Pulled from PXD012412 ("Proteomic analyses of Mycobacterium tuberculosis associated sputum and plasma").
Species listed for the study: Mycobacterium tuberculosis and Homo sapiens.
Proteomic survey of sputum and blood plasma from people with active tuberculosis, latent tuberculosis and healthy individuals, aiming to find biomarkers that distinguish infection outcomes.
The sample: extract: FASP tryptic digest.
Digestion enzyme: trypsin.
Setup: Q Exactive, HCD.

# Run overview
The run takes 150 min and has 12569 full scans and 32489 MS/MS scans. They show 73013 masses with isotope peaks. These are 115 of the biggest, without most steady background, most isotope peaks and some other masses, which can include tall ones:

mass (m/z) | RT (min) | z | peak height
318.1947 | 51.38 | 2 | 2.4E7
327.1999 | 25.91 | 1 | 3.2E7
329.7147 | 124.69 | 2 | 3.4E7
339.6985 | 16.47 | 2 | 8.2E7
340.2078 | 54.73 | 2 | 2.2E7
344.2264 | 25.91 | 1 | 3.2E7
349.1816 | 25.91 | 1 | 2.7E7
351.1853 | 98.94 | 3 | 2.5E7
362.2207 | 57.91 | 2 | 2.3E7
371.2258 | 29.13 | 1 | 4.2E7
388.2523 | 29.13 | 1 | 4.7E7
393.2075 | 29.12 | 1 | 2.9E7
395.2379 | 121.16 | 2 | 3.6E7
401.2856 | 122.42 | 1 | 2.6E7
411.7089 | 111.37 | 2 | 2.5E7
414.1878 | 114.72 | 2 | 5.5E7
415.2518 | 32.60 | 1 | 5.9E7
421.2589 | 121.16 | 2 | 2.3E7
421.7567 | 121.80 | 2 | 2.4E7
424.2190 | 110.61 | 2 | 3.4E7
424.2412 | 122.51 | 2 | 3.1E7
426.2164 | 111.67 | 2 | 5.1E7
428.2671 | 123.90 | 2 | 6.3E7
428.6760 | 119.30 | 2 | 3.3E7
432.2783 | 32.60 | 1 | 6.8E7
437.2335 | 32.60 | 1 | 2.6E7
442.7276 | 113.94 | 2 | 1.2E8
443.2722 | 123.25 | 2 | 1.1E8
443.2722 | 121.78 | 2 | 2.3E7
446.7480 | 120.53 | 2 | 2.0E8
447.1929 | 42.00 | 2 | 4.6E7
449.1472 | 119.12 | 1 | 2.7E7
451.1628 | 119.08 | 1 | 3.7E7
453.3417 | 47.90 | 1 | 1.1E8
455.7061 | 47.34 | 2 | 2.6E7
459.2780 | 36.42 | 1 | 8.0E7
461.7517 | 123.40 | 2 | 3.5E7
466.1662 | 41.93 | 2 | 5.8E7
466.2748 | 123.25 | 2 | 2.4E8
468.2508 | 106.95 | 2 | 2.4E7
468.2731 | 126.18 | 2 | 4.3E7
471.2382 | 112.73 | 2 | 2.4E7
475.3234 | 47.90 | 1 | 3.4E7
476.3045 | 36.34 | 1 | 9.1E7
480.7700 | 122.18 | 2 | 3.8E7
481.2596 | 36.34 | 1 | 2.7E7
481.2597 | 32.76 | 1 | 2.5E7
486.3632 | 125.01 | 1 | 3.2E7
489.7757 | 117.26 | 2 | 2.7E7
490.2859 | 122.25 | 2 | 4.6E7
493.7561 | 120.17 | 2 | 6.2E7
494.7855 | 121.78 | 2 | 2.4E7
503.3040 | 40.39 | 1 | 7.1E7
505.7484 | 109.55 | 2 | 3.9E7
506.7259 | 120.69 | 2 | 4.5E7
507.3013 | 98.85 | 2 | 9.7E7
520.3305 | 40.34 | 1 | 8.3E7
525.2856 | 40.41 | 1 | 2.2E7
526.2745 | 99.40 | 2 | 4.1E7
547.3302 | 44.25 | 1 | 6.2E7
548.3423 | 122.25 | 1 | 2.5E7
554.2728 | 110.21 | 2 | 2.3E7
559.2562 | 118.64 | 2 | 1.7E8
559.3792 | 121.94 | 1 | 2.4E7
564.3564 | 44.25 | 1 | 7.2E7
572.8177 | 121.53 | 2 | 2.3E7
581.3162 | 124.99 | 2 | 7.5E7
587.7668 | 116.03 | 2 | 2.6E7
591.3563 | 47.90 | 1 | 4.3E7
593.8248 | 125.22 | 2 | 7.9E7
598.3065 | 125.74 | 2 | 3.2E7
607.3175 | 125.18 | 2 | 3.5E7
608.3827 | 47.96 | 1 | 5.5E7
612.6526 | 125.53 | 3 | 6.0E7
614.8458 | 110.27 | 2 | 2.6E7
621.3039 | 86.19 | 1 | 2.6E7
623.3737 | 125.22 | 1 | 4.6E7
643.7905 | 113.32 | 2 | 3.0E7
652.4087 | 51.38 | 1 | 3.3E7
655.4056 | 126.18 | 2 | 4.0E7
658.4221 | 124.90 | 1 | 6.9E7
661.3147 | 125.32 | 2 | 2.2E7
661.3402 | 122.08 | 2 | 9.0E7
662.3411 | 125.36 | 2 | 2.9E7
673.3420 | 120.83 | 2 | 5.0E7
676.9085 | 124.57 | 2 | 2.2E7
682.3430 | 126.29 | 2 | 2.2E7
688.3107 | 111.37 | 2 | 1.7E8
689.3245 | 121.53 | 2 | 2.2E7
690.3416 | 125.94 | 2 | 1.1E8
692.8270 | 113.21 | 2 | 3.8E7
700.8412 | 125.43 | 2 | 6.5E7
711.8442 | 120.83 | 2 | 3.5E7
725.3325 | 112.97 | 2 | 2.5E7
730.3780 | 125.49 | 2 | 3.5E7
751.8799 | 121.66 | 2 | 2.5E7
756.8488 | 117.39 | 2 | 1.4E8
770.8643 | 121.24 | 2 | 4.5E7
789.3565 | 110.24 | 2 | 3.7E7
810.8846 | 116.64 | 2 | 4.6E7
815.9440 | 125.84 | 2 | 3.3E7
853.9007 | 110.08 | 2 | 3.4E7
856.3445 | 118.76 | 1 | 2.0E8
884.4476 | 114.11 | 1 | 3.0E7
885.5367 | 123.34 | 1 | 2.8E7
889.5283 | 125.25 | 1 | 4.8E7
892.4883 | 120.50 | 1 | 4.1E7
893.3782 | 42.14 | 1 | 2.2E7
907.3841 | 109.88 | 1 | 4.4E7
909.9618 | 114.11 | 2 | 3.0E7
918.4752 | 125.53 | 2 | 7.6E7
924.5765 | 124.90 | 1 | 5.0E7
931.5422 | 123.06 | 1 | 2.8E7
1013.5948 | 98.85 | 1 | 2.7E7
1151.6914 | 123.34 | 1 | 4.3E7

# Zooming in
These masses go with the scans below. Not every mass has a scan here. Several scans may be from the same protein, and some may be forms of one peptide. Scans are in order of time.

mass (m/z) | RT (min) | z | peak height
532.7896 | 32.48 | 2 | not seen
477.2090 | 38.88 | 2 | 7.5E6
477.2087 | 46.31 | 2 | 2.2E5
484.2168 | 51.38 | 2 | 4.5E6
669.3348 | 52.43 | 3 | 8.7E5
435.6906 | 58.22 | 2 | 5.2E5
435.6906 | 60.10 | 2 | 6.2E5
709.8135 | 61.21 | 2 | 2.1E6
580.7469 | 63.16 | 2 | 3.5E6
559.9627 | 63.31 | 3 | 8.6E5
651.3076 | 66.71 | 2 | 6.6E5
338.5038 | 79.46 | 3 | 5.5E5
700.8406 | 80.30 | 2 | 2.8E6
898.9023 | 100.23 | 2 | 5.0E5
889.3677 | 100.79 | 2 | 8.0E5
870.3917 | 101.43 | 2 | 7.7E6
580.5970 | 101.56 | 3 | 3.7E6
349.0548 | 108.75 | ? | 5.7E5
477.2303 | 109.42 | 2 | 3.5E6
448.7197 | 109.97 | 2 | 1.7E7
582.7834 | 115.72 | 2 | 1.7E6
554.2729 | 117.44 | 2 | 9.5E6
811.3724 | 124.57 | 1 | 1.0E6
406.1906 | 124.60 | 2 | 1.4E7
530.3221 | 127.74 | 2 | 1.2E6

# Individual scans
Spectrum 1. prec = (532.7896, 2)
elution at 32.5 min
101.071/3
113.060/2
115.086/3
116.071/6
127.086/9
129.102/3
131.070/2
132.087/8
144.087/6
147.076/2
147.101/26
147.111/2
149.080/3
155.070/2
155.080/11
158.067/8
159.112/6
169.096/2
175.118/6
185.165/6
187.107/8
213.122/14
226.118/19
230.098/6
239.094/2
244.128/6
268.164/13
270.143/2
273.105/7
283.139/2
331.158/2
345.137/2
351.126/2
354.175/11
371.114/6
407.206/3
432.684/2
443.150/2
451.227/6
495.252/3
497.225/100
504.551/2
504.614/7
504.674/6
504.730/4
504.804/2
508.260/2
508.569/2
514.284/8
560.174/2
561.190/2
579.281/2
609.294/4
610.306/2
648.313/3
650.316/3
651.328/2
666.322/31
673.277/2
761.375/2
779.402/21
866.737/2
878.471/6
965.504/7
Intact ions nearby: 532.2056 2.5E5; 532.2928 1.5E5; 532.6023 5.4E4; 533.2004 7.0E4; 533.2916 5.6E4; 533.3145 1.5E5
Fragment ions:
mz,ion
175.118,y1
407.206,y3
609.294,y5
666.322,y6
779.402,y7
878.471,y8
965.504,y9
187.107,b2
648.313,y6-H2O
169.096,b2-H2O
268.164,b3-H2O
159.112,a2
Interpretation: VSVLGTTTMR (0.99)
Source protein: Mucin-5B (MUC5B, Q9HC84)

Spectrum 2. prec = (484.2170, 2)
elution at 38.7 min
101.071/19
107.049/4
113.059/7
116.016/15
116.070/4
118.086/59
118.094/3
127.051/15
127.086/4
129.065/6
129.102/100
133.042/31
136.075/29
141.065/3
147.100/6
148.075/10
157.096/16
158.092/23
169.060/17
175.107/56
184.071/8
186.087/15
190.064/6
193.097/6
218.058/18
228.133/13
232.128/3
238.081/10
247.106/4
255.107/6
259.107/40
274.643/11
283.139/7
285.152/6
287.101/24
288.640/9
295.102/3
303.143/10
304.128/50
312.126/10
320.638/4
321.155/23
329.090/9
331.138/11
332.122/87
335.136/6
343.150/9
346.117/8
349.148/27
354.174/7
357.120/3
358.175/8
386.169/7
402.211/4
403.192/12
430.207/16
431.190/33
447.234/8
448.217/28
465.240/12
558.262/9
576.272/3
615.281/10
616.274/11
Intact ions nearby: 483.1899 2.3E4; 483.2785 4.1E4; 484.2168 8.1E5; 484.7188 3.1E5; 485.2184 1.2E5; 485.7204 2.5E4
Fragment ions:
mz,ion
118.086,y1
175.107,y2
335.136,y3
186.087,b1
349.148,b2
448.217,b3
576.272,b4
157.096,y2-H2O
331.138,b2-H2O
332.122,b2-NH3
430.207,b3-H2O
431.190,b3-NH3
558.262,b4-H2O
615.281,b5-H2O
616.274,b5-NH3
158.092,a1
321.155,a2
190.064,int(GC[+57.0215]-CO)
218.058,int(GC[+57.0215])
228.133,int(VQ)
285.152,int(VQG)
346.117,int(QGC[+57.0215])
101.071,Q immonium
133.042,C(cam) immonium
136.075,Y immonium
Interpretation: [+57.0215]-QYVQGC[+57.0215]GV (0.65)
Source protein: Lysozyme C (LYZ, P61626), if the peptide is right

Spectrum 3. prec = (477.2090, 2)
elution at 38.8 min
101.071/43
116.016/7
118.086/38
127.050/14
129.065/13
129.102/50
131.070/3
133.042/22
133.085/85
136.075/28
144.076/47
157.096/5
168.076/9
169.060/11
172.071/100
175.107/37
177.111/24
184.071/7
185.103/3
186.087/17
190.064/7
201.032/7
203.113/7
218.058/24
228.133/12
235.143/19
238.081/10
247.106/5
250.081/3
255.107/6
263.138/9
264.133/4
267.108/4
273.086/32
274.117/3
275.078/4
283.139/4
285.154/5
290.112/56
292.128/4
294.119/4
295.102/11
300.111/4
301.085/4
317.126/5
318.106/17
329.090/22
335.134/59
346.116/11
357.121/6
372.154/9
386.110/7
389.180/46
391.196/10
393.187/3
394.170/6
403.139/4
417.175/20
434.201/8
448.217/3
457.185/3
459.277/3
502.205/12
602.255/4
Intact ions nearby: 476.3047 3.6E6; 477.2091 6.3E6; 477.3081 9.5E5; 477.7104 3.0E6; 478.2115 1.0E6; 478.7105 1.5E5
Fragment ions: none
Interpretation: unassigned

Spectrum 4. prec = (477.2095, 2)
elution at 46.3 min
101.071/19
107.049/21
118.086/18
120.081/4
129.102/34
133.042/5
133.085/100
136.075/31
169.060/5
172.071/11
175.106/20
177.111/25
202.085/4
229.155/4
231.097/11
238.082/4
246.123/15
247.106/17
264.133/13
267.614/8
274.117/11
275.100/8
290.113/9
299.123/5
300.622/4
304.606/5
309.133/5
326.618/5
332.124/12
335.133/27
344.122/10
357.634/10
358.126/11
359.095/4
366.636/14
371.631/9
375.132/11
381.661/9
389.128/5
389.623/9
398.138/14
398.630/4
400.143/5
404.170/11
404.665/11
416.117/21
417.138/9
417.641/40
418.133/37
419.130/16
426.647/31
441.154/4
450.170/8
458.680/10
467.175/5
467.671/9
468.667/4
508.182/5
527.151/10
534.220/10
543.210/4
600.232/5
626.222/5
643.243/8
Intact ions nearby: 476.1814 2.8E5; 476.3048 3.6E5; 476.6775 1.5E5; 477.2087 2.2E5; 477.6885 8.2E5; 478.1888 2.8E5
Fragment ions: none
Interpretation: unassigned

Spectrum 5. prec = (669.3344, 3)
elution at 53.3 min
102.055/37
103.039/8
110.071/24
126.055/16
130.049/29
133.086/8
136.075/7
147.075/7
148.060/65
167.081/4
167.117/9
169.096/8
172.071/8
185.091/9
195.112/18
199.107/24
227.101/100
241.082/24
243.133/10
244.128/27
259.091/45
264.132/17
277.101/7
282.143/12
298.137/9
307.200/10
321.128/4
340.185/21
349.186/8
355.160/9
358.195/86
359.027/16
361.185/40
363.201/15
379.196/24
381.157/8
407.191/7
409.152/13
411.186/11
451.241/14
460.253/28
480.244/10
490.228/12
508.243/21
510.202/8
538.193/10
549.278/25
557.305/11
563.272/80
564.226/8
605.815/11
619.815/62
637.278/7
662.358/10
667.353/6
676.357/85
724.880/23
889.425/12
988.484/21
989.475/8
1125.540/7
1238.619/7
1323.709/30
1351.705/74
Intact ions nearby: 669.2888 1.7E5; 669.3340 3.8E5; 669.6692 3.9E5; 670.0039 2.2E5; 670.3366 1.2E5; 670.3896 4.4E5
Fragment ions:
mz,ion
148.060,y1
277.101,y2
988.484,b9
1125.540,b10
563.272,b10++
1238.619,b11
619.815,b11++
1351.705,b12
676.357,b12++
724.880,b13++
130.049,y1-H2O
259.091,y2-H2O
637.278,y6-H2O
667.353,b12-H2O++
1323.709,a12
264.132,int(PPS-H2O)
282.143,int(PPS)
379.196,int(PPPS)
411.186,int(PPSE)
102.055,E immonium
110.071,H immonium
Interpretation: SGNTFRPEVHLLPPPSEE (0.90)
Source protein: Immunoglobulin heavy constant alpha 1 (IGHA1, P01876) (or a close relative)

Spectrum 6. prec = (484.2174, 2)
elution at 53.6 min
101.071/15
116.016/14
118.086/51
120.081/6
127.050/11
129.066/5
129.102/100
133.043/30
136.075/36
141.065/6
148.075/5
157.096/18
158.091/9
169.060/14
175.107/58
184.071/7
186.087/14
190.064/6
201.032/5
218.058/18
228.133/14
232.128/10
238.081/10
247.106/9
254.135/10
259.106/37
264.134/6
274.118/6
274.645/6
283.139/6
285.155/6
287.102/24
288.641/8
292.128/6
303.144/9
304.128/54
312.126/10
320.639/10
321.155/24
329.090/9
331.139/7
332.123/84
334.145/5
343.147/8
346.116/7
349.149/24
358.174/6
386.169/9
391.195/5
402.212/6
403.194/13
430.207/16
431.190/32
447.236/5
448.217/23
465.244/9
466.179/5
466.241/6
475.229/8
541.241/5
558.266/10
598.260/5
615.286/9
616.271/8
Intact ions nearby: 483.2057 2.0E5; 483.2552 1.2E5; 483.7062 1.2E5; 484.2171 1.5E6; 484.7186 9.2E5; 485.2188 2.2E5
Fragment ions:
mz,ion
118.086,y1
175.107,y2
186.087,b1
349.149,b2
448.217,b3
157.096,y2-H2O
331.139,b2-H2O
332.123,b2-NH3
430.207,b3-H2O
431.190,b3-NH3
558.266,b4-H2O
615.286,b5-H2O
616.271,b5-NH3
158.091,a1
321.155,a2
285.155,int(VQG)
346.116,int(QGC[+57.0215])
391.195,int(YVQ)
101.071,Q immonium
133.043,C(cam) immonium
136.075,Y immonium
Interpretation: [+57.0215]-QYVQGC[+57.0215]GV (0.60)
Source protein: Lysozyme C (LYZ, P61626), if the peptide is right

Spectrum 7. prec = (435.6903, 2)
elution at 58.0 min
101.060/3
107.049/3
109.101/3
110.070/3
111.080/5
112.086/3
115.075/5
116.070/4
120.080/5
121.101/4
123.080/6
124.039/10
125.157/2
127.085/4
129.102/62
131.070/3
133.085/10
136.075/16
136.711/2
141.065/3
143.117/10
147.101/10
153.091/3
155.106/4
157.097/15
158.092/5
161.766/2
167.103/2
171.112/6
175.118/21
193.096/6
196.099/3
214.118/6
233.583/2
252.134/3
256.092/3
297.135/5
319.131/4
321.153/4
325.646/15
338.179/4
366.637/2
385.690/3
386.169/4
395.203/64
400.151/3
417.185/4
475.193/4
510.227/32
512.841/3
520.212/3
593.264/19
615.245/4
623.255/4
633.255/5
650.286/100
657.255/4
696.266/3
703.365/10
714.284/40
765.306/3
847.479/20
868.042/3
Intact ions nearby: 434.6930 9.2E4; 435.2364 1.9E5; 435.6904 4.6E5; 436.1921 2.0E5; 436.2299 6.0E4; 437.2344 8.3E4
Fragment ions:
mz,ion
175.118,y1
338.179,y2
395.203,y3
510.227,y4
657.255,y5
714.284,y6
157.097,b1
214.118,b2
696.266,b6
158.092,y1-NH3
321.153,y2-NH3
593.264,y5-CH4SO
650.286,y6-CH4SO
129.102,a1
112.086,R-NH3 immonium
136.075,Y immonium
Interpretation: [+43.0058]-LGM[+15.9949]DGYR (0.90)
Source protein: Lysozyme C (LYZ, P61626)

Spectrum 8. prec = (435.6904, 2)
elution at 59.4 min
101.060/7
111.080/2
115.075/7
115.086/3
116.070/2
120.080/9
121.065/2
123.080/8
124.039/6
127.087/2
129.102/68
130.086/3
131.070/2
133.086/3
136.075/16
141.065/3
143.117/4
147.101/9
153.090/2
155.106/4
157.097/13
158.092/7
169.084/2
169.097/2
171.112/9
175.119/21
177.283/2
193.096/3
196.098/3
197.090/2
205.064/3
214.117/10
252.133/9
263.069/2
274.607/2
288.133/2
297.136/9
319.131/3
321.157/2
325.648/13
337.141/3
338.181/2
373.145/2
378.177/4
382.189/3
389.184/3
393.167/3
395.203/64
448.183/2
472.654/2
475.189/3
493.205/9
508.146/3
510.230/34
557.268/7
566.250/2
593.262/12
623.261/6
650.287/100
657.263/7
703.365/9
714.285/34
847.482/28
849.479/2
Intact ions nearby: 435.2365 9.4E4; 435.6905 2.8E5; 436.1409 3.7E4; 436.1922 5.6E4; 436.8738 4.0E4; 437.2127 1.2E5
The same precursor as scan 7. Shared peaks include scan 7's b1, b2, y1, y2, y3, y4, y5 and y6.
Fragment ions:
mz,ion
175.119,y1
338.181,y2
395.203,y3
510.230,y4
657.263,y5
714.285,y6
157.097,b1
214.117,b2
158.092,y1-NH3
321.157,y2-NH3
378.177,y3-NH3
493.205,y4-NH3
593.262,y5-CH4SO
650.287,y6-CH4SO
129.102,a1
205.064,int(GM[+15.9949])
263.069,int(M[+15.9949]D)
136.075,Y immonium
Interpretation: [+43.0058]-LGM[+15.9949]DGYR (0.90)
Source protein: Lysozyme C (LYZ, P61626)

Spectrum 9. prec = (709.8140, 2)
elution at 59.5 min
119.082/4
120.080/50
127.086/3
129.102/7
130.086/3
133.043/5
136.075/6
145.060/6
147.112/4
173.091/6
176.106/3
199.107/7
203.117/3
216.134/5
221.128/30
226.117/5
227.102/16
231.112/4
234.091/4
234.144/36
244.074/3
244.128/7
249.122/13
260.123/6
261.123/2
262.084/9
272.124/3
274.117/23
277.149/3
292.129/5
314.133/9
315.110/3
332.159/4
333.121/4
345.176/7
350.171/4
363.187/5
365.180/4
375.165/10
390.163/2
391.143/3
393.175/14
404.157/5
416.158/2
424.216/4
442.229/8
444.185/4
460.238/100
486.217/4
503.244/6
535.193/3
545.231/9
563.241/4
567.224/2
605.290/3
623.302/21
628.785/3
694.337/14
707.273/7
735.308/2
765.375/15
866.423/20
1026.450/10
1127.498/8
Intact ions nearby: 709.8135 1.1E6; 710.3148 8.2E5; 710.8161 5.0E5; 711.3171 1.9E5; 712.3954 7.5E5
Fragment ions:
mz,ion
147.112,y1
234.144,y2
363.187,y3
460.238,y4
623.302,y5
694.337,y6
765.375,y7
866.423,y8
1026.450,y9
1127.498,y10
145.060,b1
292.129,b2
393.175,b3
129.102,y1-H2O
130.086,y1-NH3
216.134,y2-H2O
345.176,y3-H2O
442.229,y4-H2O
605.290,y5-H2O
628.785,y11-H2O++
274.117,b2-H2O
375.165,b3-H2O
535.193,b4-H2O
707.273,b6-H2O
365.180,a3
173.091,int(TA)
199.107,int(PE-CO)
221.128,int(FT-CO)
226.117,int(TAA-H2O)
227.102,int(PE)
231.112,int(FT-H2O)
234.091,int(TC[+57.0215]-CO)
244.074,int(TC[+57.0215]-H2O)
244.128,int(TAA)
249.122,int(FT)
261.123,int(YP)
262.084,int(TC[+57.0215])
314.133,int(PES)
315.110,int(C[+57.0215]TA-H2O)
332.159,int(AYP)
333.121,int(C[+57.0215]TA)
390.163,int(YPE)
404.157,int(C[+57.0215]TAA)
120.080,F immonium
133.043,C(cam) immonium
136.075,Y immonium
Interpretation: [+43.0058]-TFTC[+57.0215]TAAYPESK (0.90)
Source protein: Immunoglobulin heavy constant alpha 1 (IGHA1, P01876)

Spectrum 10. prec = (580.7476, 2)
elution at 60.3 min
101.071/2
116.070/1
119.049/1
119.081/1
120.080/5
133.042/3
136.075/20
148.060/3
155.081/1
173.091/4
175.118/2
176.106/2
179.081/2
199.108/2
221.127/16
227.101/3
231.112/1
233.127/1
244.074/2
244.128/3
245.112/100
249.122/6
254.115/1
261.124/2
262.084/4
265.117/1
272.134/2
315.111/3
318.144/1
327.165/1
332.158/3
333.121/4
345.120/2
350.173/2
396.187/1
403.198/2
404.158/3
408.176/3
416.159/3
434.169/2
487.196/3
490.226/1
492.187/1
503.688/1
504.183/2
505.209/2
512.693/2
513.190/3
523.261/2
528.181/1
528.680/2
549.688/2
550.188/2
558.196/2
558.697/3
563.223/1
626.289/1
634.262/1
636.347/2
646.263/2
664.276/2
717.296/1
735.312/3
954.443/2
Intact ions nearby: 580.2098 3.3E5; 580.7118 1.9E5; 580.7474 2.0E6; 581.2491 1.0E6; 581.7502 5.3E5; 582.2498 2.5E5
Fragment ions:
mz,ion
148.060,y1
245.112,y2
408.176,y3
249.122,b2
350.173,b3
227.101,y2-H2O
231.112,b2-H2O
332.158,b3-H2O
492.187,b4-H2O
664.276,b6-H2O
735.312,b7-H2O
221.127,a2
155.081,int(TA-H2O)
173.091,int(TA)
233.127,int(YP-CO)
244.074,int(TC[+57.0215]-H2O)
244.128,int(TAA)
261.124,int(YP)
262.084,int(TC[+57.0215])
315.111,int(C[+57.0215]TA-H2O)
333.121,int(C[+57.0215]TA)
403.198,int(AAYP)
404.158,int(C[+57.0215]TAA)
434.169,int(TC[+57.0215]TA)
120.080,F immonium
133.042,C(cam) immonium
136.075,Y immonium
Interpretation: TFTC[+57.0215]TAAYPE (0.98)
Source protein: Immunoglobulin heavy constant alpha 1 (IGHA1, P01876)

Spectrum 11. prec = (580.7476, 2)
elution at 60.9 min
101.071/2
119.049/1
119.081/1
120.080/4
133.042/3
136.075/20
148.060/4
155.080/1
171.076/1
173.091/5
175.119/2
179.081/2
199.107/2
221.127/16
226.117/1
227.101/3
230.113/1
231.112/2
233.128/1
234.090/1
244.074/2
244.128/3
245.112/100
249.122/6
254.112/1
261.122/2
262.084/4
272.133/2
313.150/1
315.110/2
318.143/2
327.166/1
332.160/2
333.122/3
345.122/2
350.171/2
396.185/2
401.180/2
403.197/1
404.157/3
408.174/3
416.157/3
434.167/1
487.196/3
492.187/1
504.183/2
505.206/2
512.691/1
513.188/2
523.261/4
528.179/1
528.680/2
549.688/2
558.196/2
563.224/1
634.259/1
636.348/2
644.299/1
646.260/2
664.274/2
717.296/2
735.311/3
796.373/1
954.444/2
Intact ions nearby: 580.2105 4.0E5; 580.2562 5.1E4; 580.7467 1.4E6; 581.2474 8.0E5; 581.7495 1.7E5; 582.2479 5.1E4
The same precursor as scan 10. The peaks in common include scan 10's b2, b3, y1, y2 and y3.
Fragment ions:
mz,ion
148.060,y1
245.112,y2
408.174,y3
249.122,b2
350.171,b3
227.101,y2-H2O
231.112,b2-H2O
332.160,b3-H2O
492.187,b4-H2O
664.274,b6-H2O
735.311,b7-H2O
221.127,a2
155.080,int(TA-H2O)
173.091,int(TA)
226.117,int(TAA-H2O)
233.128,int(YP-CO)
234.090,int(TC[+57.0215]-CO)
244.074,int(TC[+57.0215]-H2O)
244.128,int(TAA)
261.122,int(YP)
262.084,int(TC[+57.0215])
315.110,int(C[+57.0215]TA-H2O)
333.122,int(C[+57.0215]TA)
403.197,int(AAYP)
404.157,int(C[+57.0215]TAA)
434.167,int(TC[+57.0215]TA)
120.080,F immonium
133.042,C(cam) immonium
136.075,Y immonium
Interpretation: TFTC[+57.0215]TAAYPE (0.98)
Source protein: Immunoglobulin heavy constant alpha 1 (IGHA1, P01876)

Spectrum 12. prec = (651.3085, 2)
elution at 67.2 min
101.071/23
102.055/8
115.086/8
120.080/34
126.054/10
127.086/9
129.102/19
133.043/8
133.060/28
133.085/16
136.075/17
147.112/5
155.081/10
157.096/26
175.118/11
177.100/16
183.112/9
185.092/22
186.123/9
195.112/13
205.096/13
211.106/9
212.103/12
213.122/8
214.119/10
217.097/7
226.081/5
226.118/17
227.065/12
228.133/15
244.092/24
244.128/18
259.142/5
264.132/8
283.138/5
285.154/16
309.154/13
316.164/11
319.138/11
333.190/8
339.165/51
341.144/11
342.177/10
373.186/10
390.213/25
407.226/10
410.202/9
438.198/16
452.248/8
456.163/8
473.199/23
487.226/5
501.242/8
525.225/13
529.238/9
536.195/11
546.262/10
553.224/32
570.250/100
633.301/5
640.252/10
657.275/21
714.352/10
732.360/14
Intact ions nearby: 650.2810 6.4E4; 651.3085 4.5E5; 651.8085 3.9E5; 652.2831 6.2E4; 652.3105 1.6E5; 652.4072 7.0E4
Fragment ions:
mz,ion
133.060,y1
473.199,y4
570.250,y5
657.275,y6
205.096,b2
319.138,b4
546.262,b6
732.360,b8
244.092,y2-H2O
456.163,y4-NH3
553.224,y5-NH3
640.252,y6-NH3
529.238,b6-NH3
714.352,b8-H2O
177.100,a2
214.119,int(GGV)
285.154,int(GVQ)
309.154,int(PPN)
341.144,int(PNE)
342.177,int(GGVQ)
438.198,int(PPNE)
101.071,Q immonium
102.055,E immonium
120.080,F immonium
Interpretation: GFGGVQVSPPNEN (0.99)
Source protein: Alpha-amylase 1A (AMY1A, P0DUB6) (or a close relative)

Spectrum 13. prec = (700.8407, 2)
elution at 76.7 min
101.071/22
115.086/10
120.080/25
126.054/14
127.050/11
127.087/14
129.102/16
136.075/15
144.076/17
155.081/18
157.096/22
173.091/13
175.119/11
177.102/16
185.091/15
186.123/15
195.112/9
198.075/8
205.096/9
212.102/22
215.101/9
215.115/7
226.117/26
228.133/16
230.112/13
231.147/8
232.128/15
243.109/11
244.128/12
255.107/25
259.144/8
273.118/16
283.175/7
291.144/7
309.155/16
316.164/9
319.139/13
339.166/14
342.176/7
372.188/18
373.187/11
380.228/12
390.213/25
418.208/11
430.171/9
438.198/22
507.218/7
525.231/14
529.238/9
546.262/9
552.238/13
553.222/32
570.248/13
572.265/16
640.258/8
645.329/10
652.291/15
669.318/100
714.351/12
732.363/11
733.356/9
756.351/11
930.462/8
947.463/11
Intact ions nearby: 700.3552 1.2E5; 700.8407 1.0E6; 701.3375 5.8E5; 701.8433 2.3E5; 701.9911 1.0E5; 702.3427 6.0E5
Compared with scan 12, this peptide measures about 99.06 Da heavier. The peaks in common include scan 12's b2, b4, b6 and b8. Moved by the same mass: that scan's y1 to 232.128 (y2 here), y4 to 572.265 (y5 here), y5 to 669.318 (y6 here), y6 to 756.351 (y7 here).
Fragment ions:
mz,ion
232.128,y2
572.265,y5
669.318,y6
756.351,y7
205.096,b2
319.139,b4
418.208,b5
546.262,b6
645.329,b7
732.363,b8
215.101,y2-NH3
652.291,y6-NH3
529.238,b6-NH3
714.351,b8-H2O
177.102,a2
291.144,a4
390.213,a5
309.155,int(PPN)
342.176,int(GGVQ)
438.198,int(PPNE)
552.238,int(PPNEN)
101.071,Q immonium
120.080,F immonium
Interpretation: GFGGVQVSPPNENV (0.99)
Source protein: Alpha-amylase 1A (AMY1A, P0DUB6) (or a close relative)

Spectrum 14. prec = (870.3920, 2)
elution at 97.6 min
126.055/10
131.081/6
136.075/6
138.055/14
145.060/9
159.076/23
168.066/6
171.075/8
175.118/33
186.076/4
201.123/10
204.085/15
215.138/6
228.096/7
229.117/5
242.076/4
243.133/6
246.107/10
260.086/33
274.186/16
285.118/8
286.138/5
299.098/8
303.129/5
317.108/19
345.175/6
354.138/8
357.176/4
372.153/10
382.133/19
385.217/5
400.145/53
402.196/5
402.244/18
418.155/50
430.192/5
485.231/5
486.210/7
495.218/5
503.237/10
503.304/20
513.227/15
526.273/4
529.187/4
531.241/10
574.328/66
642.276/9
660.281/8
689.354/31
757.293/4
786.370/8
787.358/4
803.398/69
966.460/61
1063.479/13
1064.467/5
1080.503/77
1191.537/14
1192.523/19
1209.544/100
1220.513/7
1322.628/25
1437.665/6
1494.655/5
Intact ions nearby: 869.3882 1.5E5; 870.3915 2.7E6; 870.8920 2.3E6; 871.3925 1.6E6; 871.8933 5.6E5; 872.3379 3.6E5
Fragment ions:
mz,ion
175.118,y1
274.186,y2
402.244,y3
574.328,y5
689.354,y6
803.398,y7
966.460,y8
1080.503,y9
1209.544,y10
1322.628,y11
1437.665,y12
159.076,b2
246.107,b3
303.129,b4
418.155,b5
531.241,b6
660.281,b7
385.217,y3-NH3
786.370,y7-NH3
1063.479,y9-NH3
1191.537,y10-H2O
1192.523,y10-NH3
228.096,b3-H2O
285.118,b4-H2O
400.145,b5-H2O
513.227,b6-H2O
642.276,b7-H2O
757.293,b8-NH3
131.081,a2
145.060,int(GS)
201.123,int(DI-CO)
215.138,int(IE-CO)
229.117,int(DI)
242.076,int(SGD-H2O)
243.133,int(IE)
260.086,int(SGD)
286.138,int(GDI)
317.108,int(GSGD)
357.176,int(IEN)
136.075,Y immonium
Interpretation: TGSGDIENYNDATQVR (0.99)
Source protein: Alpha-amylase 1A (AMY1A, P0DUB6) (or a close relative)

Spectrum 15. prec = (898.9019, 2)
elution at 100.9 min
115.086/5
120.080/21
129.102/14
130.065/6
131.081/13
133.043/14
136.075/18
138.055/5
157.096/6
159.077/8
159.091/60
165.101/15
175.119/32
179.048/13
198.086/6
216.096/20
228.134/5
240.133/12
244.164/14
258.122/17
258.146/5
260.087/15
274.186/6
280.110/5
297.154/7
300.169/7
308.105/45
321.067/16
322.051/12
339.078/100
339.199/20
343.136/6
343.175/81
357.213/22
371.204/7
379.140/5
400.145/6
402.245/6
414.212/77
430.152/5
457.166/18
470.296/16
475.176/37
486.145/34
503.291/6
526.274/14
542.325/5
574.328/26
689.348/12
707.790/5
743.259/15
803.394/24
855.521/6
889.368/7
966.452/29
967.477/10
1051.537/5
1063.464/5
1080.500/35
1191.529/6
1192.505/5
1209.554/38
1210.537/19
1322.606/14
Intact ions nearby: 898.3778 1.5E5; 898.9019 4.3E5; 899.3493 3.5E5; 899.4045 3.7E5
Against scan 14, this peptide measures about 57.02 Da heavier. Shared peaks include that scan's y2, y3, y5, y6, y7, y8, y9 and y10. Shifted by that mass: scan 14's b2 to 216.096, b5 to 475.176.
Fragment ions:
mz,ion
175.119,y1
274.186,y2
402.245,y3
503.291,y4
574.328,y5
689.348,y6
803.394,y7
966.452,y8
1080.500,y9
1209.554,y10
159.077,b1
216.096,b2
475.176,b5
1063.464,y9-NH3
1191.529,y10-H2O
1192.505,y10-NH3
198.086,b2-H2O
457.166,b5-H2O
131.081,a1
260.087,int(SGD)
136.075,Y immonium
Interpretation: [+57.0215]-TGSGDIENYNDATQVR (0.85)
Source protein: Alpha-amylase 1A (AMY1A, P0DUB6) (or a close relative)

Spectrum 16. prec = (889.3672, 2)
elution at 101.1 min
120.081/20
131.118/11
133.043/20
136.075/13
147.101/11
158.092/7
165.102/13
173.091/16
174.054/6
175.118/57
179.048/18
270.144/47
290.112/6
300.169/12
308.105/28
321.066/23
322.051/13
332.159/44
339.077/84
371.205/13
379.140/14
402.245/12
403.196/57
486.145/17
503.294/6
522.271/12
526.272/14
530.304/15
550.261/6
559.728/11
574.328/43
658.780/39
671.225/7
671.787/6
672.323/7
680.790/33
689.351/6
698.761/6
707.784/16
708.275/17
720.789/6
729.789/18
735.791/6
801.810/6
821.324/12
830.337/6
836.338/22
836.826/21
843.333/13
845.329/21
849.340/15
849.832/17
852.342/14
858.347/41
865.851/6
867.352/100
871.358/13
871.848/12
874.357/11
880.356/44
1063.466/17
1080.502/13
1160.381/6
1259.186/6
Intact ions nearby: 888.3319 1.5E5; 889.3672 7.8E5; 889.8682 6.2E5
Fragment ions:
mz,ion
175.118,y1
402.245,y3
503.294,y4
574.328,y5
689.351,y6
1080.502,y9
158.092,y1-NH3
672.323,y6-NH3
729.789,y12-NH3++
830.337,y15-NH3++
136.075,Y immonium
Interpretation: TGSGDIENYNDATQVR with a potassium ion in place of a proton (+37.956 Da) (unlocalised) (0.40)
Source protein: Alpha-amylase 1A (AMY1A, P0DUB6) (or a close relative), if the peptide is right

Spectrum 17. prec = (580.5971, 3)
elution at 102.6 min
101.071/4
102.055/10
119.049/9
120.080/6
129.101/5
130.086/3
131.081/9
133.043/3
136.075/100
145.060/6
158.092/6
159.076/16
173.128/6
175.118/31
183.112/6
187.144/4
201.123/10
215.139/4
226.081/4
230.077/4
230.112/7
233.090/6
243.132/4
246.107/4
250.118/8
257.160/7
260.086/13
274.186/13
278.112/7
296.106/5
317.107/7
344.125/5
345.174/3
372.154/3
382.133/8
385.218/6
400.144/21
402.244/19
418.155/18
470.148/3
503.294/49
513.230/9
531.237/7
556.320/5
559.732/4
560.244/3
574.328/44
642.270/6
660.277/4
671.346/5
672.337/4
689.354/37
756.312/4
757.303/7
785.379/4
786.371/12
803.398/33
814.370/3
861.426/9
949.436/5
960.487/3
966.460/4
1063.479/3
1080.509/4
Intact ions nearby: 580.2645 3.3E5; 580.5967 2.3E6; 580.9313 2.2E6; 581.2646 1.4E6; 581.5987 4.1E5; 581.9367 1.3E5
Same neutral mass as scan 14, in a different charge state, but 5 min later. Shared peaks include scan 14's y1, y2, y3, y5, y6, y7, y8 and y9.
Fragment ions:
mz,ion
175.118,y1
274.186,y2
402.244,y3
503.294,y4
574.328,y5
689.354,y6
803.398,y7
966.460,y8
1080.509,y9
159.076,b2
246.107,b3
418.155,b5
531.237,b6
660.277,b7
158.092,y1-NH3
257.160,y2-NH3
385.218,y3-NH3
556.320,y5-H2O
671.346,y6-H2O
785.379,y7-H2O
786.371,y7-NH3
949.436,y8-NH3
1063.479,y9-NH3
400.144,b5-H2O
513.230,b6-H2O
642.270,b7-H2O
756.312,b8-H2O
757.303,b8-NH3
131.081,a2
145.060,int(GS)
215.139,int(IE-CO)
230.077,int(ND)
230.112,int(TQ)
243.132,int(IE)
250.118,int(NY-CO)
260.086,int(SGD)
278.112,int(NY)
317.107,int(GSGD)
101.071,Q immonium
102.055,E immonium
136.075,Y immonium
Interpretation: TGSGDIENYNDATQVR (0.99)
Source protein: Alpha-amylase 1A (AMY1A, P0DUB6) (or a close relative)

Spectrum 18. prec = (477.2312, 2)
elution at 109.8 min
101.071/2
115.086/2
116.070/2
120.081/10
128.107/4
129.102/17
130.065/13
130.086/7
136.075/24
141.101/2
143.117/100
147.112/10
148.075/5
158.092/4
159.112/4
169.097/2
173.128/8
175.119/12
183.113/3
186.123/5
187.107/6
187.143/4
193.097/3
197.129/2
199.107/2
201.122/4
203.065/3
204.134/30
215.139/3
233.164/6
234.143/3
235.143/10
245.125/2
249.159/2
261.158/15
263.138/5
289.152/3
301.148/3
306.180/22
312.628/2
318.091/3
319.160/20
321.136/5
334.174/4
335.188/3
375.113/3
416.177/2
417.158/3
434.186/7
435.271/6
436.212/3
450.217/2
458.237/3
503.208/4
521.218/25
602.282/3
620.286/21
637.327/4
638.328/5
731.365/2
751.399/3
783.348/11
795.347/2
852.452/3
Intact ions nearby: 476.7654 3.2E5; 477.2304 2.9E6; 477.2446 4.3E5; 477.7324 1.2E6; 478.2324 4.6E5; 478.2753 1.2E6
Fragment ions: none
Interpretation: unassigned

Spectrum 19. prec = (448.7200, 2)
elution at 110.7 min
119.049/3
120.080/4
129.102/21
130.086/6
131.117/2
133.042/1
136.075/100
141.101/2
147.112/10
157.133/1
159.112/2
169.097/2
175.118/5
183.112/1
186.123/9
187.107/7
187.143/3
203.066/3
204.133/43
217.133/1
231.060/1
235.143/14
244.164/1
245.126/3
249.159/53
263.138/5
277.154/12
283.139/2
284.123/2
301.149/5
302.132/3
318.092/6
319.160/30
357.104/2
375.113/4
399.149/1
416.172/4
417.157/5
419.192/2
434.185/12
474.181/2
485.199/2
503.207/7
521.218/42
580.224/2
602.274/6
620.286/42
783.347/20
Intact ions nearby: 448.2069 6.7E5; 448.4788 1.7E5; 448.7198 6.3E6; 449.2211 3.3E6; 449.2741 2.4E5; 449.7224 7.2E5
Fragment ions:
mz,ion
147.112,y1
204.133,y2
319.160,y3
434.185,y4
521.218,y5
620.286,y6
783.347,y7
277.154,b2
129.102,y1-H2O
130.086,y1-NH3
186.123,y2-H2O
187.107,y2-NH3
301.149,y3-H2O
302.132,y3-NH3
416.172,y4-H2O
417.157,y4-NH3
503.207,y5-H2O
602.274,y6-H2O
249.159,a2
203.066,int(SD)
231.060,int(DD)
235.143,int(YV-CO)
263.138,int(YV)
318.092,int(SDD)
375.113,int(SDDG)
136.075,Y immonium
Interpretation: IYVSDDGK (0.99)
Source protein: Alpha-amylase 1A (AMY1A, P0DUB6) (or a close relative)

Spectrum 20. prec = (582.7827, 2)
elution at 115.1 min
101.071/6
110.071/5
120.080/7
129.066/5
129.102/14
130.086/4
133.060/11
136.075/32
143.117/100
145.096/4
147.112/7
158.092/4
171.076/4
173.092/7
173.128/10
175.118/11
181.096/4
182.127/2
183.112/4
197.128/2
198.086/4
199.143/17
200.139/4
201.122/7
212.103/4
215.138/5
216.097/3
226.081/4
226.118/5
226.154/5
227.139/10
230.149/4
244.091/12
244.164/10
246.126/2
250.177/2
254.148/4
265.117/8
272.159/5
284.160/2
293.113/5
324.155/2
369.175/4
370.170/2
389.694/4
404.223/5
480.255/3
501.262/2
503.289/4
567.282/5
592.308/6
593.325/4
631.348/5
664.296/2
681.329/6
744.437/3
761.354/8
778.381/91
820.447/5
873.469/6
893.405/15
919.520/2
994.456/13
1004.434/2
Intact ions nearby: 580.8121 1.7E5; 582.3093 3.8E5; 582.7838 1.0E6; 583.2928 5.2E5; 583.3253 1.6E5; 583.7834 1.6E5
Fragment ions:
mz,ion
175.118,y1
480.255,y4
567.282,y5
681.329,y6
778.381,y7
389.694,y7++
893.405,y8
994.456,y9
272.159,b2
158.092,y1-NH3
664.296,y6-NH3
761.354,y7-NH3
254.148,b2-H2O
369.175,b3-H2O
143.117,a1
244.164,a2
212.103,int(PN)
370.170,int(PNSA)
120.080,F immonium
Interpretation: [+57.0215]-LTDPNSAFSR (0.85)
Source protein: Mucin-5B (MUC5B, Q9HC84)

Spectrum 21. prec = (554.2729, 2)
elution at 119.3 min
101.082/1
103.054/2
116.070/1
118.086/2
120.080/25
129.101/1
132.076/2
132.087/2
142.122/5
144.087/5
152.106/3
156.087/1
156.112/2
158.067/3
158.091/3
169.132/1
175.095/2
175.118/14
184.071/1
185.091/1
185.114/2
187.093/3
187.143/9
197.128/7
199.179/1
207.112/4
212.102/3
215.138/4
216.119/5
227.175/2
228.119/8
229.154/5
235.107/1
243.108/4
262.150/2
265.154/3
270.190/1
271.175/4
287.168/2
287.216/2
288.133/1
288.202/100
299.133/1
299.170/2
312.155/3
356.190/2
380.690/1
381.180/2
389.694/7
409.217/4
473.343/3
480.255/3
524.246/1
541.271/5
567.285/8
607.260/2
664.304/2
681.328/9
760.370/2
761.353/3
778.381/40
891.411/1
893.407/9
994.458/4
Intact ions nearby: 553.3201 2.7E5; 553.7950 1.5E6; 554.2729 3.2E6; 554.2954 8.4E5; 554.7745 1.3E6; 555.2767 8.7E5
Compared with scan 20, this peptide measures about 57.02 Da lighter. The peaks in common include that scan's y1, y4, y5, y6, y7, y7++, y8 and y9. Moved by the same mass: that scan's b2 to 215.138.
Fragment ions:
mz,ion
175.118,y1
262.150,y2
409.217,y3
480.255,y4
567.285,y5
681.328,y6
778.381,y7
389.694,y7++
893.407,y8
994.458,y9
215.138,b2
158.091,y1-NH3
664.304,y6-NH3
760.370,y7-H2O
761.353,y7-NH3
380.690,y7-H2O++
381.180,y7-NH3++
197.128,b2-H2O
312.155,b3-H2O
187.143,a2
207.112,int(FS-CO)
212.102,int(PN)
235.107,int(FS)
299.133,int(PNS)
120.080,F immonium
Interpretation: LTDPNSAFSR (0.99)
Source protein: Mucin-5B (MUC5B, Q9HC84)

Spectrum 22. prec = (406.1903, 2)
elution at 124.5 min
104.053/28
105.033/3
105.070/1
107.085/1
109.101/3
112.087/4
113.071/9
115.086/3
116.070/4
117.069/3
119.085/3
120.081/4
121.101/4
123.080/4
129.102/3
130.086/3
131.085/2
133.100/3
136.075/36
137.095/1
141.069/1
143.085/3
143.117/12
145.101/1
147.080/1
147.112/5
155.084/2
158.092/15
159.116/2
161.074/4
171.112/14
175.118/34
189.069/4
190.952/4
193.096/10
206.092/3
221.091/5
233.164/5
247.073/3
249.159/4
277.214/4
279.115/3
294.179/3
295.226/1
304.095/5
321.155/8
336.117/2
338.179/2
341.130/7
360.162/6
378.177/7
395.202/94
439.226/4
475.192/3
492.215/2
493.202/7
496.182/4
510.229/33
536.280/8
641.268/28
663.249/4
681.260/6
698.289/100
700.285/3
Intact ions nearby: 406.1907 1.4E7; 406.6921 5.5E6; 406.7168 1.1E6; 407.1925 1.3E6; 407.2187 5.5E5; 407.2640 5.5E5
Relative to scan 7, this peptide measures about 59.00 Da lighter. Shared peaks include scan 7's y1, y2, y3 and y4.
Fragment ions:
mz,ion
175.118,y1
338.179,y2
395.202,y3
510.229,y4
641.268,y5
698.289,y6
171.112,b2
158.092,y1-NH3
321.155,y2-NH3
378.177,y3-NH3
492.215,y4-H2O
493.202,y4-NH3
681.260,y6-NH3
143.117,a2
161.074,int(GM-CO)
189.069,int(GM)
193.096,int(GY-CO)
221.091,int(GY)
247.073,int(MD)
304.095,int(GMD)
336.117,int(DGY)
104.053,M immonium
112.087,R-NH3 immonium
136.075,Y immonium
Interpretation: LGMDGYR (0.99)
Source protein: Lysozyme C (LYZ, P61626)

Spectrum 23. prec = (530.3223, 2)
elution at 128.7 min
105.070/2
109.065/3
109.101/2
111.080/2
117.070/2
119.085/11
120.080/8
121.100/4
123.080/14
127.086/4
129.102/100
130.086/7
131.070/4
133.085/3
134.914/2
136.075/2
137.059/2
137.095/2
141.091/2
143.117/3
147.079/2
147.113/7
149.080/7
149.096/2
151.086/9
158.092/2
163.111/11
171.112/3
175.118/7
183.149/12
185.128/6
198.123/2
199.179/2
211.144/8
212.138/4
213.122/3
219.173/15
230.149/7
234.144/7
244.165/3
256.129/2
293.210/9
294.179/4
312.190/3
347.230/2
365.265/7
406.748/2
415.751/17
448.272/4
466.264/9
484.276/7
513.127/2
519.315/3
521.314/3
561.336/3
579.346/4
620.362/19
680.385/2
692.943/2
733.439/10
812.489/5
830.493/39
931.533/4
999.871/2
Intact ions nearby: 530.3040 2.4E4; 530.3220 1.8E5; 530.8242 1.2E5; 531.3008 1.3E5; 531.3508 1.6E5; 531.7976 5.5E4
Fragment ions:
mz,ion
147.113,y1
234.144,y2
347.230,y3
448.272,y4
519.315,y5
620.362,y6
733.439,y7
830.493,y8
415.751,y8++
931.533,y9
230.149,b2
129.102,y1-H2O
130.086,y1-NH3
812.489,y8-H2O
406.748,y8-H2O++
212.138,b2-H2O
213.122,b2-NH3
521.314,prec-H2O++
294.179,int(TPL-H2O)
312.190,int(TPL)
484.276,int(PLTAT)
Interpretation: KTPLTATLSK (0.99)
Source protein: Immunoglobulin heavy constant alpha 1 (IGHA1, P01876)

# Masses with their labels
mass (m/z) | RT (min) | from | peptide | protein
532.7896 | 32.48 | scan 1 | VSVLGTTTMR | MUC5B
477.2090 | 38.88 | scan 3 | unknown | -
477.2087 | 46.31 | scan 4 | unknown | -
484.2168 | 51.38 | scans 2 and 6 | [+57.0215]-QYVQGC[+57.0215]GV (uncertain) | LYZ, if the peptide is right
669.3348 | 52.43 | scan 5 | SGNTFRPEVHLLPPPSEE | IGHA1 (or a close relative)
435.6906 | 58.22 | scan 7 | [+43.0058]-LGM[+15.9949]DGYR | LYZ
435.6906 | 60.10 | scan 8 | [+43.0058]-LGM[+15.9949]DGYR | LYZ
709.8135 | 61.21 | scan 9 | [+43.0058]-TFTC[+57.0215]TAAYPESK | IGHA1
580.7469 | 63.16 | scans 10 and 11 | TFTC[+57.0215]TAAYPE | IGHA1
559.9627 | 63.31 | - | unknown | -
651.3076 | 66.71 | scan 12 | GFGGVQVSPPNEN | AMY1A (or a close relative)
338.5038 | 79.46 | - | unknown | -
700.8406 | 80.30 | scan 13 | GFGGVQVSPPNENV | AMY1A (or a close relative)
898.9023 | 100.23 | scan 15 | [+57.0215]-TGSGDIENYNDATQVR | AMY1A (or a close relative)
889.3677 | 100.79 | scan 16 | TGSGDIENYNDATQVR with a potassium ion in place of a proton (+37.956 Da) (unlocalised) (only a guess) | AMY1A (or a close relative), if the peptide is right
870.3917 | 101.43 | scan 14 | TGSGDIENYNDATQVR | AMY1A (or a close relative)
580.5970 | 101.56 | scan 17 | TGSGDIENYNDATQVR | AMY1A (or a close relative)
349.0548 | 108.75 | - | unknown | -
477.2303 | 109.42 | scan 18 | unknown | -
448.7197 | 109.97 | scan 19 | IYVSDDGK | AMY1A (or a close relative)
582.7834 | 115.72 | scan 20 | [+57.0215]-LTDPNSAFSR | MUC5B
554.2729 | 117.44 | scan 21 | LTDPNSAFSR | MUC5B
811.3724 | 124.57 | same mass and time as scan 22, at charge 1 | LGMDGYR | LYZ
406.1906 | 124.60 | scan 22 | LGMDGYR | LYZ
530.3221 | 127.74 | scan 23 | KTPLTATLSK | IGHA1

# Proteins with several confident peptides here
- Scans 1, 20 and 21: 2 peptides of Mucin-5B (MUC5B, Q9HC84). These scans cover residues 625-634 and 5178-5187 of its 5762 residues.
- Scans 5, 9, 10, 11 and 23: 4 peptides of Immunoglobulin heavy constant alpha 1 (IGHA1, P01876). These scans cover residues 201-239 of its 398 residues. 1 of the peptides could also come from a close relative.
- Scans 12, 13, 14, 15, 17 and 19: 4 peptides of Alpha-amylase 1A (AMY1A, P0DUB6). These scans cover residues 51-64, 158-173 and 482-489 of its 511 residues. Each could also come from a close relative. Scan 16 may belong here too.